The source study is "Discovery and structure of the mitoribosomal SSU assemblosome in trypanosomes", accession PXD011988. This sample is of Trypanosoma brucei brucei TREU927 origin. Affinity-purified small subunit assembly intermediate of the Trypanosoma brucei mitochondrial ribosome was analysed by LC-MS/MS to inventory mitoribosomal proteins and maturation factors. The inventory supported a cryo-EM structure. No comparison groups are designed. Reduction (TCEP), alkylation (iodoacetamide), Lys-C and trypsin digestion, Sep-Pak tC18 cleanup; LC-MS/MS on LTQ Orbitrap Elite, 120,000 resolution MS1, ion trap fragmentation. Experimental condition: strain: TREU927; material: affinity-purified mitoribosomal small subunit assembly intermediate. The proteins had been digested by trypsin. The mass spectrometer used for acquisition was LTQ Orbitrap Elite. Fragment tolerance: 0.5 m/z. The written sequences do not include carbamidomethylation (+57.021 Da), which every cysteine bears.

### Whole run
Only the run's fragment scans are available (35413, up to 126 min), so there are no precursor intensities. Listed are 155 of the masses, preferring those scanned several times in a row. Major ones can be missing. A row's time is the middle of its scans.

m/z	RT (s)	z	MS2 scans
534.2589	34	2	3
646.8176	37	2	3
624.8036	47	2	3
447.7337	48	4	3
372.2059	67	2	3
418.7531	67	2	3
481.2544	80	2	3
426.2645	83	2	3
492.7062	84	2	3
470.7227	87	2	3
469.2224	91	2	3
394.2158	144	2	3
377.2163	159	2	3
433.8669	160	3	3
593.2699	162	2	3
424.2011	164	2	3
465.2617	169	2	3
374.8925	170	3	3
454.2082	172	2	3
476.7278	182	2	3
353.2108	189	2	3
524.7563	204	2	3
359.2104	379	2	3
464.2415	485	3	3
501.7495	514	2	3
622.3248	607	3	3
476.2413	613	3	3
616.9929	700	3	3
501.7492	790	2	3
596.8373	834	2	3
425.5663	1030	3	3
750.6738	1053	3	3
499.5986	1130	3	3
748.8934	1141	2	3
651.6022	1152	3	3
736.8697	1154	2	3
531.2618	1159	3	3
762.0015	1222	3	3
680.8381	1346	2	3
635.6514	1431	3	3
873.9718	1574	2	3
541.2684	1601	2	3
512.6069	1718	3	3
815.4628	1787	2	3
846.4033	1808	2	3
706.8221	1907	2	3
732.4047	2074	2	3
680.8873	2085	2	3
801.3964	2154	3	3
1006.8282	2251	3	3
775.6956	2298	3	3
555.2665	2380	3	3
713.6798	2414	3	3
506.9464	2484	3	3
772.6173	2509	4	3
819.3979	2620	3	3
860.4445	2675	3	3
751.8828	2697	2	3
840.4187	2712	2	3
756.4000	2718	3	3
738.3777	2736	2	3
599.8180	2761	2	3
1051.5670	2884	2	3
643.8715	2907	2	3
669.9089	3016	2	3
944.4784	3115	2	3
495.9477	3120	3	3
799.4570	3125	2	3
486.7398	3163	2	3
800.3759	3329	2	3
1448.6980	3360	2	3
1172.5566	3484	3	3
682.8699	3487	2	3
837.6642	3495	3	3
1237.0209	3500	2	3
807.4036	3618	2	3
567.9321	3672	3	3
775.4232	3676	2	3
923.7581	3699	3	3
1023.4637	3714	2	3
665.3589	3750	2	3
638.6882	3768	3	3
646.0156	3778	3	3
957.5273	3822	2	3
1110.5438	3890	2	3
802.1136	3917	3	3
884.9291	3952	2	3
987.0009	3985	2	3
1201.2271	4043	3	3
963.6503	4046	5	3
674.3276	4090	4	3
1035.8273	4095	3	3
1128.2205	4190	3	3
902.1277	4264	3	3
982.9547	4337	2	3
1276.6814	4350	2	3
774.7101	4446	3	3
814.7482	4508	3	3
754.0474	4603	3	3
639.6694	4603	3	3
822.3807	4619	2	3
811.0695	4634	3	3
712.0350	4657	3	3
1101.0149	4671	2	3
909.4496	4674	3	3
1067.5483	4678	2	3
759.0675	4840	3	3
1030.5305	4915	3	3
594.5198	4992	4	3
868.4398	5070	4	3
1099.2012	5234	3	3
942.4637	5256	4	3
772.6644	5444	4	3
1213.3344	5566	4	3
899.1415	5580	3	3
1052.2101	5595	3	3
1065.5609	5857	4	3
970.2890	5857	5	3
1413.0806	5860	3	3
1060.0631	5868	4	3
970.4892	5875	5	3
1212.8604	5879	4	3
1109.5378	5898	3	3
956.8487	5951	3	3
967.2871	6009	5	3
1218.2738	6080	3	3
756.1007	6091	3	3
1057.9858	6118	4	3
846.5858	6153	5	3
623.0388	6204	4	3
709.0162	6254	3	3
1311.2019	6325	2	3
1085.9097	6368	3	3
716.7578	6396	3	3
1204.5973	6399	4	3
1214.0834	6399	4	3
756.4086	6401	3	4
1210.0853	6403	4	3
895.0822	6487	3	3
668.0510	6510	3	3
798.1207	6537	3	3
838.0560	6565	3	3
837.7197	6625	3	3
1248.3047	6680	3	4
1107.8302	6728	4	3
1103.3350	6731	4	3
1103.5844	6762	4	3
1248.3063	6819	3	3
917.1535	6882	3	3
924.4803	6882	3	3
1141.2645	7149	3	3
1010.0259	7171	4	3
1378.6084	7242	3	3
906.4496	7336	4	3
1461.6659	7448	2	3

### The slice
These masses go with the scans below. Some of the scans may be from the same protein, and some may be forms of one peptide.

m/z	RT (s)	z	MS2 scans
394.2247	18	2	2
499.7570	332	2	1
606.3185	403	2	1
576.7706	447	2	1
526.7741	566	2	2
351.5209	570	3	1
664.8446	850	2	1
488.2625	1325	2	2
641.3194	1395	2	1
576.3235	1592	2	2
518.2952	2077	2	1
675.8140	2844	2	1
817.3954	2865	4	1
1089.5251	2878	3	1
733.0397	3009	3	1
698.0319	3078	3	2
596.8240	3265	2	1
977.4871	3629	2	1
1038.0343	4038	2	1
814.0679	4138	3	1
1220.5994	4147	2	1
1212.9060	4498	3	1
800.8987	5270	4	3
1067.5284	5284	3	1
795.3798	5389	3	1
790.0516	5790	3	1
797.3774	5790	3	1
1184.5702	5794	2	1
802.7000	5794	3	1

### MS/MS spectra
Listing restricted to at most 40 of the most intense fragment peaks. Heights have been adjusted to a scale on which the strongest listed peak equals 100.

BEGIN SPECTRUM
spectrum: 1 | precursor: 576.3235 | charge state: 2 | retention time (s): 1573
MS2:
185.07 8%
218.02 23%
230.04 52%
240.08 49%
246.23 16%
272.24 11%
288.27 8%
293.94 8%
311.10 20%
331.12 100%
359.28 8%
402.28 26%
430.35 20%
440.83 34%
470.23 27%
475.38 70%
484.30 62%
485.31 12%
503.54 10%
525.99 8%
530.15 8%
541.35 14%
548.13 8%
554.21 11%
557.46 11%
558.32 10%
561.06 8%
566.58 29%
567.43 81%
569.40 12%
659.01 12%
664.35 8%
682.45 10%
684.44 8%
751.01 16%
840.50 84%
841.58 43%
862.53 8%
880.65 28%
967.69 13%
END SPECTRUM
Assignment: IASPVDVPTPR 0.99
Peak annotations: b2 at 185.07; b3 or y2 at 272.24; y8^2 at 440.83; y4 at 470.23; y9^2 at 484.30; parent-H2O^2 at 567.43; y5 at 569.40; b7-H2O at 664.35; b7 at 682.45; y6 at 684.44; b9-H2O or y8-H2O at 862.53; y8 or b9 at 880.65; y9 at 967.69

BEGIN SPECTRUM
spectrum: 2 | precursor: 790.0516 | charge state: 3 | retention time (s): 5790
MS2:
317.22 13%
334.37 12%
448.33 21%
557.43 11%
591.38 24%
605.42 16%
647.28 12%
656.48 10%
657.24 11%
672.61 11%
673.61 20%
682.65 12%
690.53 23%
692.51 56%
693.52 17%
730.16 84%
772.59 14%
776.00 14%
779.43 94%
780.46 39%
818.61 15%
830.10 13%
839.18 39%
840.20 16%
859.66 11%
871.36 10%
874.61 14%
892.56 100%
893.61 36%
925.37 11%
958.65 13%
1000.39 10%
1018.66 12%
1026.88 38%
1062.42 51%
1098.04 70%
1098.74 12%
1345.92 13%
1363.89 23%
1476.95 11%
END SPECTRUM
Assignment: SFVADAVQSEIDTLISDEMAAR 0.99
Peak annotations: y3 at 317.22; b3 at 334.37; y4 at 448.33; b6 at 591.38; b13-H2O^2 at 673.61; b13^2 at 682.65; b7 at 690.53; y6 at 692.51; y6 iso1 at 693.52; b14-H2O^2 at 730.16; y14^2 at 776.00; y7 at 779.43; y7 iso1 at 780.46; b8 at 818.61; b16-H2O^2 at 830.10; b16^2 at 839.18; y8-H2O at 874.61; y8 at 892.56; y8 iso1 at 893.61; y17^2 at 925.37; b19^2 at 1026.88; b20^2 at 1062.42; b13 at 1363.89; b14 at 1476.95

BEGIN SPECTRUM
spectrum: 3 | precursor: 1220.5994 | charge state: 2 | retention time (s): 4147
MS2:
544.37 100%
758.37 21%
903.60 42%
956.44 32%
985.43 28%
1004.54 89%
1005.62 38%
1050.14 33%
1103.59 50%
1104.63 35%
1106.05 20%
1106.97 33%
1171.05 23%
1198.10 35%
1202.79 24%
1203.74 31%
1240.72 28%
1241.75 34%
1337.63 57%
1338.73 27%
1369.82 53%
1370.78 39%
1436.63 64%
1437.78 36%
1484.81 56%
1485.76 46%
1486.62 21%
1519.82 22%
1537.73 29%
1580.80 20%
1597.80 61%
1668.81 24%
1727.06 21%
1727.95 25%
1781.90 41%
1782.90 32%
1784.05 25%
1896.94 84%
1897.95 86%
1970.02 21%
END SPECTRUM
Assignment: NDIELEELDEHVTMLDGLVQK 0.99
Peak annotations: y5 at 544.37; y8 at 903.60; b8 at 956.44; y17^2 at 985.43; y9 at 1004.54; y9 iso1 at 1005.62; y10 at 1103.59; y10 iso1 at 1104.63; y19^2 at 1106.05; y11 at 1240.72; b11 at 1337.63; b11 iso1 at 1338.73; y12 at 1369.82; y12 iso1 at 1370.78; b12 at 1436.63; b12 iso1 at 1437.78; y13 at 1484.81; y13 iso1 at 1485.76; b13-H2O at 1519.82; b13 at 1537.73; y14-NH3 at 1580.80; y14 at 1597.80; b14 at 1668.81; y15 at 1727.06; y15 iso1 at 1727.95; b15 at 1781.90; b15 iso1 at 1782.90; b16 at 1896.94; b16 iso1 at 1897.95

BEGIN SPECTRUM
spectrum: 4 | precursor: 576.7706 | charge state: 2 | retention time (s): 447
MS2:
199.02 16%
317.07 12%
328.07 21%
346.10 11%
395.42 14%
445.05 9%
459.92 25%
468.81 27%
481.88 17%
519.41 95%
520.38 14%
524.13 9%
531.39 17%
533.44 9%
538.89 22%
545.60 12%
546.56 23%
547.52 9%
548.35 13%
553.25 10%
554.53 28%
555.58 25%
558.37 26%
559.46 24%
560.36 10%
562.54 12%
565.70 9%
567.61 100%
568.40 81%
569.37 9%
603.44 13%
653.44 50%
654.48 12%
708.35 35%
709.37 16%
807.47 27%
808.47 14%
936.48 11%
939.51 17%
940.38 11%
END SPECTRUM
Assignment: DTEVCSWKK 0.99
Peak annotations: b2-H2O at 199.02; b3-H2O at 328.07; b3 at 346.10; b4 at 445.05; y7^2 at 468.81; y8^2 at 519.41; y4-NH3 at 531.39; y4 at 548.35; parent-H2O^2 at 567.61; y5 at 708.35; y5 iso1 at 709.37; y6 at 807.47; y6 iso1 at 808.47; y7 at 936.48

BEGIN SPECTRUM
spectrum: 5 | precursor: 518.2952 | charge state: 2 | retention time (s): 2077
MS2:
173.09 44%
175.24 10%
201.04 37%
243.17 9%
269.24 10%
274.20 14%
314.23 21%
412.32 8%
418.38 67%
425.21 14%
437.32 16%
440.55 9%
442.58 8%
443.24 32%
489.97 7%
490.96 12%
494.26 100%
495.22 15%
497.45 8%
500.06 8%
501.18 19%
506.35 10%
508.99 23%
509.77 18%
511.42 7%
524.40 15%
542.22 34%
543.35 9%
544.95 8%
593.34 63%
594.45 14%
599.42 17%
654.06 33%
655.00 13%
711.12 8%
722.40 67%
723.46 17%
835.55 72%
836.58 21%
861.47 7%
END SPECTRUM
Assignment: SLLEVGYVR 0.99
Peak annotations: a2 at 173.09; y1 at 175.24; b2 at 201.04; y2 at 274.20; b3 at 314.23; y7^2 at 418.38; b4-H2O at 425.21; y3 at 437.32; b4 at 443.24; y4 at 494.26; y4 iso1 at 495.22; b5-H2O at 524.40; b5 at 542.22; b5 iso1 at 543.35; y5 at 593.34; y5 iso1 at 594.45; b6 at 599.42; y6 at 722.40; y6 iso1 at 723.46; y7 at 835.55; y7 iso1 at 836.58; b8 at 861.47

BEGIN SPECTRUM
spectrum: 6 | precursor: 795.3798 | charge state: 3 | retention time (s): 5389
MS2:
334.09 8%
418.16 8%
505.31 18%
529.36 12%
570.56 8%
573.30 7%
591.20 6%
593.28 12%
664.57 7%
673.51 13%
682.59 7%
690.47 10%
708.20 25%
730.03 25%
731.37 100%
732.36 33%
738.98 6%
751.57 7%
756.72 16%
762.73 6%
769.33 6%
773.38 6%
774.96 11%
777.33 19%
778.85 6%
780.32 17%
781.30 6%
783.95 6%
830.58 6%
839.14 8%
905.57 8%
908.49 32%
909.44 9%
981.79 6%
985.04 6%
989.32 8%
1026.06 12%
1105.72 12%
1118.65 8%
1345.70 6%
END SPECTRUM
Compared with scan 2, this peptide measures about 15.98 Da heavier. Recurring here: that scan's b3, b6, b7 and b13^2. Moved by the same mass, divided by the ion's charge: that scan's y6 to 708.20, y8 to 908.49, y14^2 to 783.95.
Assignment: SFVADAVQSEIDTLISDEM[Oxidation]AAR 0.90
Peak annotations: b3 at 334.09; b6-H2O at 573.30; b6 at 591.20; y5 at 593.28; b13-H2O^2 at 673.51; b13^2 at 682.59; b7 at 690.47; y6 at 708.20; b14-H2O^2 at 730.03; y13-H2O^2 at 731.37; b14^2 at 738.98; y14-H2O^2 at 774.96; y7-H2O at 777.33; y14^2 at 783.95; b16^2 or y15-H2O^2 at 839.14; b9 at 905.57; y8 at 908.49; y8 iso1 at 909.44; y19^2 at 1026.06; b21^2 at 1105.72; b13-H2O at 1345.70

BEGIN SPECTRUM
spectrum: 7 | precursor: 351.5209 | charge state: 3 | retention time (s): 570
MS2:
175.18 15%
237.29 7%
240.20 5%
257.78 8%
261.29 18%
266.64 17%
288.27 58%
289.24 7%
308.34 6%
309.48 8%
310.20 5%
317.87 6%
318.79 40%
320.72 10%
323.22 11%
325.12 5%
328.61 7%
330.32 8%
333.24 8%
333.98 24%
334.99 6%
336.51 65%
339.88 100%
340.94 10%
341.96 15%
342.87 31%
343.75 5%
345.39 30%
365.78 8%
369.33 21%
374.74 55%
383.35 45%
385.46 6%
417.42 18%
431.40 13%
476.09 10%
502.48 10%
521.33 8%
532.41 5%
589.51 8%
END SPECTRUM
Assignment: VHLGNDELR 0.99
Peak annotations: y1 at 175.18; b2 at 237.29; b5^2 at 261.29; y4^2 at 266.64; y2 at 288.27; b6^2 or y8^3 at 318.79; b7^2 at 383.35; y3 at 417.42; b5 at 521.33; y4 at 532.41

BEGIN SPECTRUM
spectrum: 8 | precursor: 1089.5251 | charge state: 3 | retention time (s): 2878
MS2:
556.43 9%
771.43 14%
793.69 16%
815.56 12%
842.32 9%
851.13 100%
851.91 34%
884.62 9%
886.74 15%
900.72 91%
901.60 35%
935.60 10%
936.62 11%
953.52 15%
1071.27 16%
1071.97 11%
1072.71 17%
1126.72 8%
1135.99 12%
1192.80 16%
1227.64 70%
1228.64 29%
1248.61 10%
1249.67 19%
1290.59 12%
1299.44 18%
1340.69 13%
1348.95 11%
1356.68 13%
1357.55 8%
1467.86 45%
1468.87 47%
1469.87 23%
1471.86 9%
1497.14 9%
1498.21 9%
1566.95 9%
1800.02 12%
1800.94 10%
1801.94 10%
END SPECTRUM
Assignment: AMQIQHEAREEFDDVPEDELLTNPALQK 0.90
Peak annotations: y5 at 556.43; y7 at 771.43; b13^2 at 793.69; b14^2 at 851.13; y8 at 884.62; b15^2 at 900.72; b18^2 at 1071.27; y10 at 1126.72; b21^2 at 1248.61; b22^2 at 1299.44; y13 at 1467.86; y25^2 at 1468.87; b26^2 at 1497.14; y14 at 1566.95; b15 at 1800.02; b15 iso1 at 1800.94

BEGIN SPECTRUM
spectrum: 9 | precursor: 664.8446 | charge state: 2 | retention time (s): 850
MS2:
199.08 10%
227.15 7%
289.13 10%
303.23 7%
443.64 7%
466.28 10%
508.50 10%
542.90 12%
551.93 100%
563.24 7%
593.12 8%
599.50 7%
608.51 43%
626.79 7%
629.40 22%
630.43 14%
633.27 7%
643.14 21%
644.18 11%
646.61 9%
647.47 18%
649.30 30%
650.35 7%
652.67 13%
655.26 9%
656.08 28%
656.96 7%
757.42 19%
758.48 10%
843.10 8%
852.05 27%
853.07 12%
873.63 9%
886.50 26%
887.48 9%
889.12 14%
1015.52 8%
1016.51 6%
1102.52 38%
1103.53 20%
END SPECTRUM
Assignment: LLSEEQYYRK 0.99
Peak annotations: a2 at 199.08; b2 at 227.15; y2 at 303.23; y6^2 at 443.64; y3 at 466.28; y7^2 at 508.50; y8-H2O^2 at 542.90; y8^2 at 551.93; y9-H2O^2 at 599.50; y9^2 at 608.51; y4 at 629.40; parent-H2O^2 at 656.08; y5 at 757.42; y5 iso1 at 758.48; y6 at 886.50; y6 iso1 at 887.48; y7 at 1015.52; y7 iso1 at 1016.51; y8 at 1102.52; y8 iso1 at 1103.53

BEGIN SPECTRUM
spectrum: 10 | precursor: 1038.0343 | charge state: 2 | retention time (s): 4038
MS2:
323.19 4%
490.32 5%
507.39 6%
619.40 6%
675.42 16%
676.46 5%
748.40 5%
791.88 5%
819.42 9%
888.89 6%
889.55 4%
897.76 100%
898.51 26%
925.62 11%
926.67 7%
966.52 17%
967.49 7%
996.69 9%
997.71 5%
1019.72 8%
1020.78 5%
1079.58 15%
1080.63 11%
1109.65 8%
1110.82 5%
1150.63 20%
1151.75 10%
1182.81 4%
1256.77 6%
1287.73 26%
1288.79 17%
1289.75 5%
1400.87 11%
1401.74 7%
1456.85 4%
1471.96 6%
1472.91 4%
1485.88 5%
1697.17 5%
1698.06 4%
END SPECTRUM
Assignment: [Gln->pyro-Glu]-QGIPPQALHALFAEESVER 0.99
Peak annotations: y4 at 490.32; y5 at 619.40; b7 at 675.42; b7 iso1 at 676.46; y6 at 748.40; y7 at 819.42; y16^2 at 897.76; b9 at 925.62; b9 iso1 at 926.67; y8 at 966.52; y8 iso1 at 967.49; b10 at 996.69; b10 iso1 at 997.71; y9 at 1079.58; y9 iso1 at 1080.63; b11 at 1109.65; b11 iso1 at 1110.82; y10 at 1150.63; y10 iso1 at 1151.75; b12 at 1256.77; y11 at 1287.73; y11 iso1 at 1288.79; y12 at 1400.87; y12 iso1 at 1401.74; b14 at 1456.85; y13 at 1471.96; y13 iso1 at 1472.91

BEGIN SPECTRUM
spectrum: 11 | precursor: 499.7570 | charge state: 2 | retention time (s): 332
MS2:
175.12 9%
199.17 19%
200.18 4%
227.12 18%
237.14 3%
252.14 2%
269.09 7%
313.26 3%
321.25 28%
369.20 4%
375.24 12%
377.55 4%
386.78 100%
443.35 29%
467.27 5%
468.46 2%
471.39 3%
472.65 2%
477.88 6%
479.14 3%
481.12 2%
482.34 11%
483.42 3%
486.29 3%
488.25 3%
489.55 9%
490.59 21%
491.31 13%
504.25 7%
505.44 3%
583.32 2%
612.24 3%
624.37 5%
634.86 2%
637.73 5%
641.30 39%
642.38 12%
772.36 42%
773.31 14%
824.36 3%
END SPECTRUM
Assignment: LLMHEAER 0.99
Peak annotations: y1 at 175.12; a2 at 199.17; b2 at 227.12; y5^2 at 321.25; y3 at 375.24; y6^2 at 386.78; y7^2 at 443.35; a4 at 467.27; y4-H2O at 486.29; parent-H2O^2 at 490.59; y4 at 504.25; b5 at 624.37; y5 at 641.30; y5 iso1 at 642.38; y6 at 772.36; y6 iso1 at 773.31; b7 at 824.36

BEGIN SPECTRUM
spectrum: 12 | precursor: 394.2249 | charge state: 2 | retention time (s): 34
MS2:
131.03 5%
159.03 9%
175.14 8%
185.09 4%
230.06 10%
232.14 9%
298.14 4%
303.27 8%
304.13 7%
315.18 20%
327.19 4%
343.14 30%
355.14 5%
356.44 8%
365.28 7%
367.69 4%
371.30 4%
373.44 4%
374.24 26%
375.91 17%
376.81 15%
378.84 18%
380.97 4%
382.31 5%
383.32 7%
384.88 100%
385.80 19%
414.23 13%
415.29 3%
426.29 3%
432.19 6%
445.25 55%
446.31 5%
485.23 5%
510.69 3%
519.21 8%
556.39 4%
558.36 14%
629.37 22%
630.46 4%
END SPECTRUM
Assignment: SAAIAAAGR 0.99
Peak annotations: a2 at 131.03; b2 at 159.03; y1 at 175.14; b3 at 230.06; y2 at 232.14; y3 at 303.27; y7^2 or a4 at 315.18; b4 at 343.14; y4 at 374.24; parent-H2O^2 at 384.88; b5 at 414.23; b5 iso1 at 415.29; y5 at 445.25; y5 iso1 at 446.31; b6 at 485.23; b7 at 556.39; y6 at 558.36; y7 at 629.37; y7 iso1 at 630.46

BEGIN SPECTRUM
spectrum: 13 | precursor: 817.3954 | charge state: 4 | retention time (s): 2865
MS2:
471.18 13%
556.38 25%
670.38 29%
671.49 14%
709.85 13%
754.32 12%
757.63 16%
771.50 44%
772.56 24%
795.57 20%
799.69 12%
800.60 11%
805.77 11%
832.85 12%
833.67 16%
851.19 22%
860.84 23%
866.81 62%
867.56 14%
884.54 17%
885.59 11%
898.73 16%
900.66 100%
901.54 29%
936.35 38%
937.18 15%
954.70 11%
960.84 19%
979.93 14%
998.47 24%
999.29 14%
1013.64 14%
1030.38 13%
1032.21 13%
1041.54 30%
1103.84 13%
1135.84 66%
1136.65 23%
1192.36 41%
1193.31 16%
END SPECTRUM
Same neutral mass as scan 8, at another charge and at about the same time. The peaks in common include that scan's b14^2, b15^2, y5, y7 and y8.
Assignment: AMQIQHEAREEFDDVPEDELLTNPALQK 0.90
Peak annotations: y5 at 556.38; y6 at 670.38; y6 iso1 at 671.49; b19^3 at 757.63; y7 at 771.50; y7 iso1 at 772.56; b14^2 at 851.19; b22^3 at 866.81; y8 at 884.54; y8 iso1 at 885.59; b15^2 at 900.66; b26^3 at 998.47; b17^2 at 1013.64; b19^2 at 1135.84; b20^2 at 1192.36

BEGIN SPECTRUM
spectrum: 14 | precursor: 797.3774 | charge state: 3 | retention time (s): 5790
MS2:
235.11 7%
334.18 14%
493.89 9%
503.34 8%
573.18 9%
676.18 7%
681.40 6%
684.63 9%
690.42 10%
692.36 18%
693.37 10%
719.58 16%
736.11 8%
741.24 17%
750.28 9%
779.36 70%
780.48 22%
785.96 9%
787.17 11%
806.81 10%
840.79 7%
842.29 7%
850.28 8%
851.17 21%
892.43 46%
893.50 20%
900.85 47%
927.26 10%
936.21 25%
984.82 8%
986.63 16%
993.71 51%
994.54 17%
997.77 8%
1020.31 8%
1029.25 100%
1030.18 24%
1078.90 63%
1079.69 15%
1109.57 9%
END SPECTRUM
Against scan 2, the neutral mass is about 21.98 Da heavier. Shared peaks include scan 2's b3, b7, y6, y7 and y8. Moved by the same mass, divided by the ion's charge: that scan's b16^2 to 850.28, y14^2 to 787.17, y17^2 to 936.21.
Assignment: SFVADAVQSEIDTLISDEMAAR plus a sodium ion in place of a proton (+21.982 Da), site not determined 0.90
Peak annotations: b2 at 235.11; b3 at 334.18; y9^2 at 503.34; b7 at 690.42; y6 at 692.36; b14^2 at 750.28; y7 at 779.36; y7 iso1 at 780.48; y14^2 at 787.17; b15^2 at 806.81; b16-H2O^2 at 840.79; b16^2 at 850.28; y15^2 at 851.17; y8 at 892.43; y8 iso1 at 893.50; y16^2 at 900.85; y17^2 at 936.21; y18^2 at 993.71; y19^2 at 1029.25; y20^2 at 1078.90

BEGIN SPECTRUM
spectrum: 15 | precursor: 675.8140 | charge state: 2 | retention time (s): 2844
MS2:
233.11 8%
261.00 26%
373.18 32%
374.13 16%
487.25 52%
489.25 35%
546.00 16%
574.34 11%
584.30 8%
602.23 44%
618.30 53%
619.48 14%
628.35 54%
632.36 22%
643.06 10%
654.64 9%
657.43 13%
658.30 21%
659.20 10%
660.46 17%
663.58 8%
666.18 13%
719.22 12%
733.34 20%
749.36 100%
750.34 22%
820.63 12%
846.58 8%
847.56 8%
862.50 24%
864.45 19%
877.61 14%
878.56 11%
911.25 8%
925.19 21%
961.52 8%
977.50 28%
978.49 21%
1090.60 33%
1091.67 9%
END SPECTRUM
Assignment: MELDIMMNPTR 0.99
Peak annotations: a2 at 233.11; b2 at 261.00; y3 at 373.18; y4 at 487.25; b4 at 489.25; y9^2 at 546.00; a5 at 574.34; b5-H2O at 584.30; b5 at 602.23; y5 at 618.30; y5 iso1 at 619.48; b6 at 733.34; y6 at 749.36; y6 iso1 at 750.34; b7-H2O at 846.58; y7 at 862.50; b7 at 864.45; b8-NH3 at 961.52; y8 at 977.50; y9 at 1090.60; y9 iso1 at 1091.67

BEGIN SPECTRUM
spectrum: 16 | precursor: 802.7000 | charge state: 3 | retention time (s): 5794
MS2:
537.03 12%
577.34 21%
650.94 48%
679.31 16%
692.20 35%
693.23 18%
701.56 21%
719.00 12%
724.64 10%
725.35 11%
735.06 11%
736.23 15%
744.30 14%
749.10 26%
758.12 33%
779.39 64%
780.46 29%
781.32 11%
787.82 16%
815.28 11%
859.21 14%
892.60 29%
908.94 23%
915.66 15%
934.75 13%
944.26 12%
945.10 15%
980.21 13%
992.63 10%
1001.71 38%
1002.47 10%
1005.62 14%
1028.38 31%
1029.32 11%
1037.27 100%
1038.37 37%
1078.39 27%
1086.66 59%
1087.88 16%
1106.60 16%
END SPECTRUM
Assignment: unassigned

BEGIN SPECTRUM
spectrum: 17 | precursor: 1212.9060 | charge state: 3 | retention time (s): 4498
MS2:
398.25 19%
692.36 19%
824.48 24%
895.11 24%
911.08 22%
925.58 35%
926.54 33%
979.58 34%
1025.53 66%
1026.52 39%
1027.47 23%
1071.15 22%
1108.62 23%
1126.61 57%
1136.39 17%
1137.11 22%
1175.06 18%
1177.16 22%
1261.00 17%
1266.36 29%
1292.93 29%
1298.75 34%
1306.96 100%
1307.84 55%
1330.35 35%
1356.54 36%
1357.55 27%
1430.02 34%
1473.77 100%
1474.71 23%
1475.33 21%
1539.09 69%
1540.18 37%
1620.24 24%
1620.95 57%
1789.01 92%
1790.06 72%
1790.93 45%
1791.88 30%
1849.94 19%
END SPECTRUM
Assignment: LFHYMSFVPEDMDHVPTANLAIEGMLGCSINK 0.90
Peak annotations: b3 at 398.25; b5 at 692.36; y17^2 at 895.11; y9 at 979.58; b8 at 1025.53; b8 iso1 at 1026.52; y10 at 1108.62; y30^3 or b30^3 at 1126.61; y21^2 at 1136.39; y24^2 at 1306.96; y25^2 at 1356.54; y26^2 at 1430.02; y28^2 at 1539.09; y29^2 at 1620.24; y17 at 1789.01; y17 iso1 at 1790.06

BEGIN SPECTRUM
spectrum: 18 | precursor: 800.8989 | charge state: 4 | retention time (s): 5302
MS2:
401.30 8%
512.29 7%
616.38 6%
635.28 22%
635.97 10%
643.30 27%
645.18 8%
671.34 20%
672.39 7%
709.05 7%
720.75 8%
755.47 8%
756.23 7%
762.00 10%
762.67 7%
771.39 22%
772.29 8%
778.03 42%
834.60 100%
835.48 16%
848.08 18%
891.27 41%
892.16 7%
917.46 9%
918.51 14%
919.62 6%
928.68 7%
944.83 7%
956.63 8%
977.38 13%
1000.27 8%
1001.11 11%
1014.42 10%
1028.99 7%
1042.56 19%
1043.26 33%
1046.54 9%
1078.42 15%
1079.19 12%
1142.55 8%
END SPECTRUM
Assignment: AEAEELQFQAGDMILDVAGYSLHSLSHLR 0.99
Peak annotations: b4 at 401.30; b6 at 643.30; y13^2 at 720.75; y21^3 at 762.00; b7 at 771.39; b7 iso1 at 772.29; y14^2 at 778.03; y15^2 at 834.60; y16^2 at 891.27; b8 at 918.51; b8 iso1 at 919.62; y17^2 at 956.63; y26^3 at 977.38; y27^3 at 1001.11; y18^2 at 1014.42; y19^2 at 1042.56; b9 at 1046.54; y20^2 at 1078.42; y21^2 at 1142.55

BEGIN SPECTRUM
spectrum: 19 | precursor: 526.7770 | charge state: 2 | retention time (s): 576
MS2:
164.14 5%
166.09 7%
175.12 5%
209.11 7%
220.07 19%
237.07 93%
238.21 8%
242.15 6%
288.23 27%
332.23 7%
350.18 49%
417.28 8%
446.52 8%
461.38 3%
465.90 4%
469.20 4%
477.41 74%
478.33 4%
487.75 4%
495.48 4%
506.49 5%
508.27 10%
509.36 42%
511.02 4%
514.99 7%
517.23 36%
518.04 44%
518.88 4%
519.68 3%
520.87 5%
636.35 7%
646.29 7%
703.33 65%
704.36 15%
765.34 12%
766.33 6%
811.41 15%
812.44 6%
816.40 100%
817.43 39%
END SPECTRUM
The same neutral mass as scan 7, at another charge and at about the same time. Shared peaks include scan 7's b2, y1, y2 and y3.
Assignment: VHLGNDELR 0.99
Peak annotations: y1 at 175.12; a2 at 209.11; b2-NH3 at 220.07; b2 at 237.07; y2 at 288.23; b3-H2O at 332.23; b3 at 350.18; y3 at 417.28; y8^2 at 477.41; parent-H2O^2 at 518.04; b6 at 636.35; y5 at 646.29; y6 at 703.33; y6 iso1 at 704.36; b7 at 765.34; b7 iso1 at 766.33; y7 at 816.40; y7 iso1 at 817.43

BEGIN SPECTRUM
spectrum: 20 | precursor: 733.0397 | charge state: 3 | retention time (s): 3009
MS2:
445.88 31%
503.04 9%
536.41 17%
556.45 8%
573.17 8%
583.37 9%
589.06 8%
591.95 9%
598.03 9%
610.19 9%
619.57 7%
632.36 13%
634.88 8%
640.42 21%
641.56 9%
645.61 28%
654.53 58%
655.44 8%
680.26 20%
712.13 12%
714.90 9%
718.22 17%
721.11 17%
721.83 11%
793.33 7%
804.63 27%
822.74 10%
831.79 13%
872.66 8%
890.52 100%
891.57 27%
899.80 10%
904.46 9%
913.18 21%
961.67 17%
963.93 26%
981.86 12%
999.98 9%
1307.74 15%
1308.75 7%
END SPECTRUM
Assignment: SRIDLYSWSQAPGSIYTPR 0.90
Peak annotations: y8^2 at 445.88; y4 at 536.41; y11^2 at 589.06; y5-NH3 at 632.36; b11-H2O^2 at 645.61; b11^2 at 654.53; y7 at 793.33; b15-H2O^2 at 822.74; b15^2 at 831.79; y8-H2O at 872.66; y8 at 890.52; y8 iso1 at 891.57; b16^2 at 913.18; y9 at 961.67; b17^2 at 963.93; b11 at 1307.74; b11 iso1 at 1308.75

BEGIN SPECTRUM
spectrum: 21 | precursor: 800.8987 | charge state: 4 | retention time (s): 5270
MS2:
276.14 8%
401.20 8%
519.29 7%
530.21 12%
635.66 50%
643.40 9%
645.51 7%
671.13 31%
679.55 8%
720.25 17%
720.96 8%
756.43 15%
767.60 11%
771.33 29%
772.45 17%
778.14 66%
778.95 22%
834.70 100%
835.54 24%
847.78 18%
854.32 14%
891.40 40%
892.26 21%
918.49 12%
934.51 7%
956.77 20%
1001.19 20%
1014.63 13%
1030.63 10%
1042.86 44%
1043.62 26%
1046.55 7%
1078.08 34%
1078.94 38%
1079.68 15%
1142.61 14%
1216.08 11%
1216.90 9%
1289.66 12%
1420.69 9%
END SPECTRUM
Same precursor as scan 18. Shared peaks include scan 18's b9, y13^2, y14^2, y15^2, y17^2, y19^2, y20^2 and y27^3.
Assignment: AEAEELQFQAGDMILDVAGYSLHSLSHLR 0.99
Peak annotations: b4 at 401.20; y14^3 at 519.29; b5 at 530.21; y11^2 at 635.66; b6 at 643.40; b12^2 at 645.51; y12^2 at 671.13; y13^2 at 720.25; b14^2 at 767.60; b7 at 771.33; b7 iso1 at 772.45; y14^2 at 778.14; y15^2 at 834.70; y16^2 or y24^3 at 891.40; b8 at 918.49; y25^3 at 934.51; y17^2 at 956.77; y27^3 at 1001.19; y19^2 at 1042.86; b9 at 1046.55; y20^2 at 1078.08; y22^2 at 1216.08; b12 at 1289.66; b13 at 1420.69

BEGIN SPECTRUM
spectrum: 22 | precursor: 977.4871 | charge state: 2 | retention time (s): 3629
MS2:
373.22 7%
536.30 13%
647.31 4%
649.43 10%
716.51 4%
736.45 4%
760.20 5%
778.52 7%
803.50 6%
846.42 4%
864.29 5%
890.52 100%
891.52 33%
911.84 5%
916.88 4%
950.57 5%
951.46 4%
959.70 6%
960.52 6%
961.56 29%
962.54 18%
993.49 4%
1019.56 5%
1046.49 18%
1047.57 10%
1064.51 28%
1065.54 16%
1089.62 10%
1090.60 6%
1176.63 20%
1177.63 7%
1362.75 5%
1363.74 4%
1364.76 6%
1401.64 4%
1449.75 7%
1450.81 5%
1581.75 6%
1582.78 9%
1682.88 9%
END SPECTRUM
Compared with scan 20, this peptide measures about 243.14 Da lighter. Recurring here: that scan's y4, y8 and y9. Moved by the same mass: that scan's b11 to 1064.51 (b9 here).
Assignment: IDLYSWSQAPGSIYTPR 0.99
Peak annotations: y3 at 373.22; y4 at 536.30; y5 at 649.43; y13-H2O^2 at 716.51; y6 at 736.45; b6 at 778.52; y8 at 890.52; y8 iso1 at 891.52; y9 at 961.56; y9 iso1 at 962.54; b8 at 993.49; b9-H2O at 1046.49; b9-H2O iso1 at 1047.57; b9 at 1064.51; b9 iso1 at 1065.54; y10 at 1089.62; y10 iso1 at 1090.60; y11 at 1176.63; y11 iso1 at 1177.63; y12 at 1362.75; y12 iso1 at 1363.74; b13-NH3 at 1401.64; y13 at 1449.75; y13 iso1 at 1450.81; b14 at 1581.75; b15 at 1682.88

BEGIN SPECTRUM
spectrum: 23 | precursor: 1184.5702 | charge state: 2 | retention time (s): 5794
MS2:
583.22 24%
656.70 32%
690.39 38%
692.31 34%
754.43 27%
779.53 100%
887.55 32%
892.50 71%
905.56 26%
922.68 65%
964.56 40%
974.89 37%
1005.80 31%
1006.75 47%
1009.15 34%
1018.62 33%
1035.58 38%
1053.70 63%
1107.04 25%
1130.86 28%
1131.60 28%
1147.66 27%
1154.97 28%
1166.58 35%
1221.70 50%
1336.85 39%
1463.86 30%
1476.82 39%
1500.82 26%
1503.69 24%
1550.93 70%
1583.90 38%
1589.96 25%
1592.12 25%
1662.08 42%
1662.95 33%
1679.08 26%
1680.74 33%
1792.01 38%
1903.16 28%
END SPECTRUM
Same neutral mass as scan 2, at another charge and at about the same time. Shared peaks include that scan's b7, b14, y6, y7 and y8.
Assignment: SFVADAVQSEIDTLISDEMAAR 0.90
Peak annotations: b7 at 690.39; y6 at 692.31; y7 at 779.53; b9-H2O at 887.55; y8 at 892.50; b9 at 905.56; y9 at 1005.80; b11 at 1147.66; y11 at 1221.70; y13 at 1463.86; b14 at 1476.82; y14 at 1550.93; b15 at 1589.96; y15 at 1679.08; b17 at 1792.01; b18-H2O at 1903.16

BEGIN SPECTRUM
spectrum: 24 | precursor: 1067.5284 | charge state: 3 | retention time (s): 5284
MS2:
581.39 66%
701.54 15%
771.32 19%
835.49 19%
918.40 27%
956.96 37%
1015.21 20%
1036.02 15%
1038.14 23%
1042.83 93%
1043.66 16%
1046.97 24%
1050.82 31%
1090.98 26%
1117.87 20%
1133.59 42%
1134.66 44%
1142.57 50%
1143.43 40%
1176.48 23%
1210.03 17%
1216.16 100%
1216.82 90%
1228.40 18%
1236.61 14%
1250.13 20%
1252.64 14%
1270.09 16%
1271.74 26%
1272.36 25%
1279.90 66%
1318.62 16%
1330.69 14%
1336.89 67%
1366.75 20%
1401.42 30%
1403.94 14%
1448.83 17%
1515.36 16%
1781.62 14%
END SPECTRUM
Same neutral mass as scan 21, in a different charge state and at about the same time. The peaks in common include that scan's b9, y17^2 and y19^2.
Assignment: AEAEELQFQAGDMILDVAGYSLHSLSHLR 0.90
Peak annotations: y17^2 at 956.96; y19^2 at 1042.83; b9 at 1046.97; b10 at 1117.87; y21^2 at 1142.57; y11 at 1270.09; y23^2 at 1279.90; b13-NH3 at 1403.94

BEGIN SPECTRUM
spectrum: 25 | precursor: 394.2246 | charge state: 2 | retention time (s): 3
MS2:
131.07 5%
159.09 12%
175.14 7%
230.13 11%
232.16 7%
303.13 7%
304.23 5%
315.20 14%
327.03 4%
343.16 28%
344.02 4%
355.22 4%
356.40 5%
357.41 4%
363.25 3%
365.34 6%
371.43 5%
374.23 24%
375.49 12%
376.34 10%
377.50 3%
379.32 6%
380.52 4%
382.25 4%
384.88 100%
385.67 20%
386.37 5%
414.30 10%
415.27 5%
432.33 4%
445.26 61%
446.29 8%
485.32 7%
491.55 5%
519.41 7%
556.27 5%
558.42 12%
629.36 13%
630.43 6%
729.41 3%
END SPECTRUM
Same precursor as scan 12. Shared peaks include scan 12's b7, y1, y2, y3, y4, y5, y6 and y7.
Assignment: SAAIAAAGR 0.99
Peak annotations: a2 at 131.07; b2 at 159.09; y1 at 175.14; b3 at 230.13; y2 at 232.16; y3 at 303.13; y7^2 or a4 at 315.20; b4 at 343.16; y4 at 374.23; parent-H2O^2 at 384.88; b5 at 414.30; y5 at 445.26; y5 iso1 at 446.29; b6 at 485.32; b7 at 556.27; y6 at 558.42; y7 at 629.36; y7 iso1 at 630.43

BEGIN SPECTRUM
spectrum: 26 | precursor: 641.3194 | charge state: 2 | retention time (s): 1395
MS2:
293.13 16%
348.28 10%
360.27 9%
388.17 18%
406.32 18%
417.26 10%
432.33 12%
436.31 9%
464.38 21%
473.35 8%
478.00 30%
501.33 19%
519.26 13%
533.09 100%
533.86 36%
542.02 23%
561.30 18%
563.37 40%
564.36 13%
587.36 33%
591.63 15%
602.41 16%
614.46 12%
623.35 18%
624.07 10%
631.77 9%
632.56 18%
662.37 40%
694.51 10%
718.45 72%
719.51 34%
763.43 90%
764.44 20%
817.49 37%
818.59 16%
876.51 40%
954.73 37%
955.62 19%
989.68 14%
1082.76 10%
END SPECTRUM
Assignment: EYIITTEDAAR 0.99
Peak annotations: b2 at 293.13; b3-H2O at 388.17; b3 at 406.32; y4 at 432.33; b4-H2O at 501.33; b4 at 519.26; y5 at 561.30; b5-H2O at 602.41; parent-H2O^2 at 632.56; y6 at 662.37; y7 at 763.43; y7 iso1 at 764.44; y8 at 876.51; y9 at 989.68

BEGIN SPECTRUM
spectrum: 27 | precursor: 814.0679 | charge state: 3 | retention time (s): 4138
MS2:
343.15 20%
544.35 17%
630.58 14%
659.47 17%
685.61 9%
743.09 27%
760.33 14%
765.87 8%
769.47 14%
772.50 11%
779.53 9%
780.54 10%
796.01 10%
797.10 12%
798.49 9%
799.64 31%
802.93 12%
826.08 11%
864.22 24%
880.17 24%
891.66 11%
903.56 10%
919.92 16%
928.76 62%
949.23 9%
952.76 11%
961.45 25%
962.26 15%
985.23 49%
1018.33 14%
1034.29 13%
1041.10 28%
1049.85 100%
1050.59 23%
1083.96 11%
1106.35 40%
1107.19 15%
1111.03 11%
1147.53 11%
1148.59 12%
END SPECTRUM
The same neutral mass as scan 3, at another charge and at about the same time. Shared peaks include scan 3's y5, y8, y17^2 and y19^2.
Assignment: NDIELEELDEHVTMLDGLVQK 0.99
Peak annotations: b3 at 343.15; y5 at 544.35; y6 at 659.47; y12^2 at 685.61; y13^2 at 743.09; b13-H2O^2 at 760.33; b13^2 at 769.47; y7 at 772.50; y14^2 at 799.64; b14-H2O^2 at 826.08; y15^2 at 864.22; b15^2 at 891.66; y8 at 903.56; y16^2 at 928.76; b16^2 at 949.23; y17^2 at 985.23; b18^2 at 1034.29; y18^2 at 1049.85; b19^2 at 1083.96; y19^2 at 1106.35; b20^2 at 1147.53

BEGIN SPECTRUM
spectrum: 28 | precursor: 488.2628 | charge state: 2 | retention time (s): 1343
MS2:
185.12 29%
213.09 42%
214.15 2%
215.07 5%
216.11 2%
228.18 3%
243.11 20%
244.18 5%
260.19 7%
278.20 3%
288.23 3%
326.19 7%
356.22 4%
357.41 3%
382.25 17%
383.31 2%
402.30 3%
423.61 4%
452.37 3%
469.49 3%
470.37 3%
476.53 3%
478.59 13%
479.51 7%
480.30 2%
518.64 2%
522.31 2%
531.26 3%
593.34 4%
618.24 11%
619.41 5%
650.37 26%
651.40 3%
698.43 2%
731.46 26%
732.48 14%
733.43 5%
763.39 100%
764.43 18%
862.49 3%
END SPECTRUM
Assignment: LVLGADEMK 0.99
Peak annotations: a2 at 185.12; b2 at 213.09; y2-H2O at 260.19; y2 at 278.20; b3 at 326.19; y7^2 at 382.25; b4 at 383.31; y4 at 522.31; y5 at 593.34; y6 at 650.37; y6 iso1 at 651.40; b7 at 698.43; y7 at 763.39; y7 iso1 at 764.43; y8 at 862.49

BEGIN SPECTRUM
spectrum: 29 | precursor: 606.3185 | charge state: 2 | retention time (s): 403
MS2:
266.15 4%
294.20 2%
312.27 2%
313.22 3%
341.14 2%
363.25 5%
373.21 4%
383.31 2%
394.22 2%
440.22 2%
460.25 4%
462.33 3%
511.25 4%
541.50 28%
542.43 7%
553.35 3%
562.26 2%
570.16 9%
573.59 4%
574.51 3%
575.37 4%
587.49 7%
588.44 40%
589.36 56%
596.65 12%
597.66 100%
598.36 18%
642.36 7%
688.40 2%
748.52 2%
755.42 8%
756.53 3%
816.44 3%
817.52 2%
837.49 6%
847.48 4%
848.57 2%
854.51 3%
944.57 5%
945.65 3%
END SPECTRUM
Assignment: QTQVLMQAHR 0.99
Peak annotations: y2-H2O at 294.20; y2 at 312.27; b3-NH3 at 341.14; y3 at 383.31; b4-NH3 at 440.22; y4 at 511.25; b5-NH3 at 553.35; b5 at 570.16; parent-H2O^2 at 597.66; y5 at 642.36; y6 at 755.42; y6 iso1 at 756.53; y7-NH3 at 837.49; y7 at 854.51

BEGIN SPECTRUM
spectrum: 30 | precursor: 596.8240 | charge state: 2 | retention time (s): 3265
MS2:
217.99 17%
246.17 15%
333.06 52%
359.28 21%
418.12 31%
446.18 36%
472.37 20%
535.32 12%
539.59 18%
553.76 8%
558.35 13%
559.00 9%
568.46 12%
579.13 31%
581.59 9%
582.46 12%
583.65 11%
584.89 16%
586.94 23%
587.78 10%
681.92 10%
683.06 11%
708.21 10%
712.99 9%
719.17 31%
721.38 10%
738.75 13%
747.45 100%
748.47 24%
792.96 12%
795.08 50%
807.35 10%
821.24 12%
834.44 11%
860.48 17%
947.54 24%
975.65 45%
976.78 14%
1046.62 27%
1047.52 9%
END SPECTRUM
Assignment: GCDIFQIIVK 0.99
Peak annotations: b2 at 217.99; y2 at 246.17; b3 at 333.06; y3 at 359.28; a4 at 418.12; b4 at 446.18; y4 at 472.37; y9^2 at 568.46; b6 at 721.38; y6 at 747.45; y6 iso1 at 748.47; b7 at 834.44; y7 at 860.48; b8 at 947.54; y8 at 975.65; y8 iso1 at 976.78; b9 at 1046.62; b9 iso1 at 1047.52

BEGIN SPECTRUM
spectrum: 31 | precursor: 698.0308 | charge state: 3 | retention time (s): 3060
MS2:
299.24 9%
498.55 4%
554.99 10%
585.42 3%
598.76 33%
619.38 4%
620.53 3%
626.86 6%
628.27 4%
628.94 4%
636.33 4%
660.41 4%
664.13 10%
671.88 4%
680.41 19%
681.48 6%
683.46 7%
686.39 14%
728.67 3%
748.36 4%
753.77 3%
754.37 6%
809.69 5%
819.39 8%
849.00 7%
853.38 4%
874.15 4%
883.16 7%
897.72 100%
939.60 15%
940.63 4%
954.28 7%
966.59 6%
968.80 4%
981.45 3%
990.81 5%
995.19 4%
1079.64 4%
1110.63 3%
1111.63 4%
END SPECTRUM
Against scan 10, the neutral mass is about 17.02 Da heavier. Shared peaks include that scan's y5, y6, y7, y8, y9 and y16^2.
Assignment: QGIPPQALHALFAEESVER 0.90
Peak annotations: b3 at 299.24; b11-H2O^2 at 554.99; y16^3 at 598.76; y5 at 619.38; b13-H2O^2 at 664.13; y6 at 748.36; y7 at 819.39; y15^2 at 849.00; y16^2 at 897.72; y17^2 at 954.28; y8 at 966.59; y9 at 1079.64

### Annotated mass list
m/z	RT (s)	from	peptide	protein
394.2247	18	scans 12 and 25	SAAIAAAGR	Flagellar attachment zone protein 1 conserved domain-containing protein (Q4GYE7)
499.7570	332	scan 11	LLMHEAER	Flagellar attachment zone protein 1 conserved domain-containing protein (Q4GYE7)
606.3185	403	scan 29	QTQVLMQAHR	Flagellar attachment zone protein 1 conserved domain-containing protein (Q4GYE7)
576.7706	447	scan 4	DTEVCSWKK	Glucose transporter (Q38AB8) (or a close relative)
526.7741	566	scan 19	VHLGNDELR	Flagellar attachment zone protein 1 conserved domain-containing protein (Q4GYE7)
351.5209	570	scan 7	VHLGNDELR	Flagellar attachment zone protein 1 conserved domain-containing protein (Q4GYE7)
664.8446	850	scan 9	LLSEEQYYRK	Flagellar attachment zone protein 1 conserved domain-containing protein (Q4GYE7)
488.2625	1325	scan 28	LVLGADEMK	Flagellar attachment zone protein 1 conserved domain-containing protein (Q4GYE7)
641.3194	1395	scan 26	EYIITTEDAAR	Flagellar attachment zone protein 1 conserved domain-containing protein (Q4GYE7)
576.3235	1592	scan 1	IASPVDVPTPR	Glucose transporter (Q38AB8)
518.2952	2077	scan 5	SLLEVGYVR	Flagellar attachment zone protein 1 conserved domain-containing protein (Q4GYE7)
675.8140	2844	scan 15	MELDIMMNPTR	Flagellar attachment zone protein 1 conserved domain-containing protein (Q4GYE7)
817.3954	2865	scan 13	AMQIQHEAREEFDDVPEDELLTNPALQK	Flagellar attachment zone protein 1 conserved domain-containing protein (Q4GYE7)
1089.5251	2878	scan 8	AMQIQHEAREEFDDVPEDELLTNPALQK	Flagellar attachment zone protein 1 conserved domain-containing protein (Q4GYE7)
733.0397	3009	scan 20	SRIDLYSWSQAPGSIYTPR	Flagellar attachment zone protein 1 conserved domain-containing protein (Q4GYE7)
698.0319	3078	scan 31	QGIPPQALHALFAEESVER	Flagellar attachment zone protein 1 conserved domain-containing protein (Q4GYE7)
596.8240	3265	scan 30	GCDIFQIIVK	Flagellar attachment zone protein 1 conserved domain-containing protein (Q4GYE7)
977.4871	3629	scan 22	IDLYSWSQAPGSIYTPR	Flagellar attachment zone protein 1 conserved domain-containing protein (Q4GYE7)
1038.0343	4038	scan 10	[Gln->pyro-Glu]-QGIPPQALHALFAEESVER	Flagellar attachment zone protein 1 conserved domain-containing protein (Q4GYE7)
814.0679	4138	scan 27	NDIELEELDEHVTMLDGLVQK	Flagellar attachment zone protein 1 conserved domain-containing protein (Q4GYE7)
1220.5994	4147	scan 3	NDIELEELDEHVTMLDGLVQK	Flagellar attachment zone protein 1 conserved domain-containing protein (Q4GYE7)
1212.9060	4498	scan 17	LFHYMSFVPEDMDHVPTANLAIEGMLGCSINK	Flagellar attachment zone protein 1 conserved domain-containing protein (Q4GYE7)
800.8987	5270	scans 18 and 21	AEAEELQFQAGDMILDVAGYSLHSLSHLR	Flagellar attachment zone protein 1 conserved domain-containing protein (Q4GYE7)
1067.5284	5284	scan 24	AEAEELQFQAGDMILDVAGYSLHSLSHLR	Flagellar attachment zone protein 1 conserved domain-containing protein (Q4GYE7)
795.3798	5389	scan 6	SFVADAVQSEIDTLISDEM[Oxidation]AAR	Flagellar attachment zone protein 1 conserved domain-containing protein (Q4GYE7)
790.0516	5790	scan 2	SFVADAVQSEIDTLISDEMAAR	Flagellar attachment zone protein 1 conserved domain-containing protein (Q4GYE7)
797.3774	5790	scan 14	SFVADAVQSEIDTLISDEMAAR with a sodium ion in place of a proton (+21.982 Da) (unlocalised)	Flagellar attachment zone protein 1 conserved domain-containing protein (Q4GYE7)
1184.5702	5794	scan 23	SFVADAVQSEIDTLISDEMAAR	Flagellar attachment zone protein 1 conserved domain-containing protein (Q4GYE7)
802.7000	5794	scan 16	unlabelled	-

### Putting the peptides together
- Scans 1 and 4: 2 peptides of Glucose transporter (Tb10.6k15.2020, Q38AB8). These scans cover residues 91-99 and 518-528 of its 529 residues. 1 of the peptides could also come from a close relative.
- Scans 2, 3, 5, 6, 7, 8, 9, 10, 11, 12, 13, 14, 15, 17, 18, 19, 20, 21, 22, 23, 24, 25, 26, 27, 28, 29, 30 and 31: 18 peptides of Flagellar attachment zone protein 1 conserved domain-containing protein (TB927.1.4310, Q4GYE7). These scans cover residues 1203-1221, 1229-1236, 1249-1259, 1295-1381, 1389-1420, 1438-1447, 1503-1534, 1548-1576, 1583-1610 and 1628-1637 of its 1638 residues.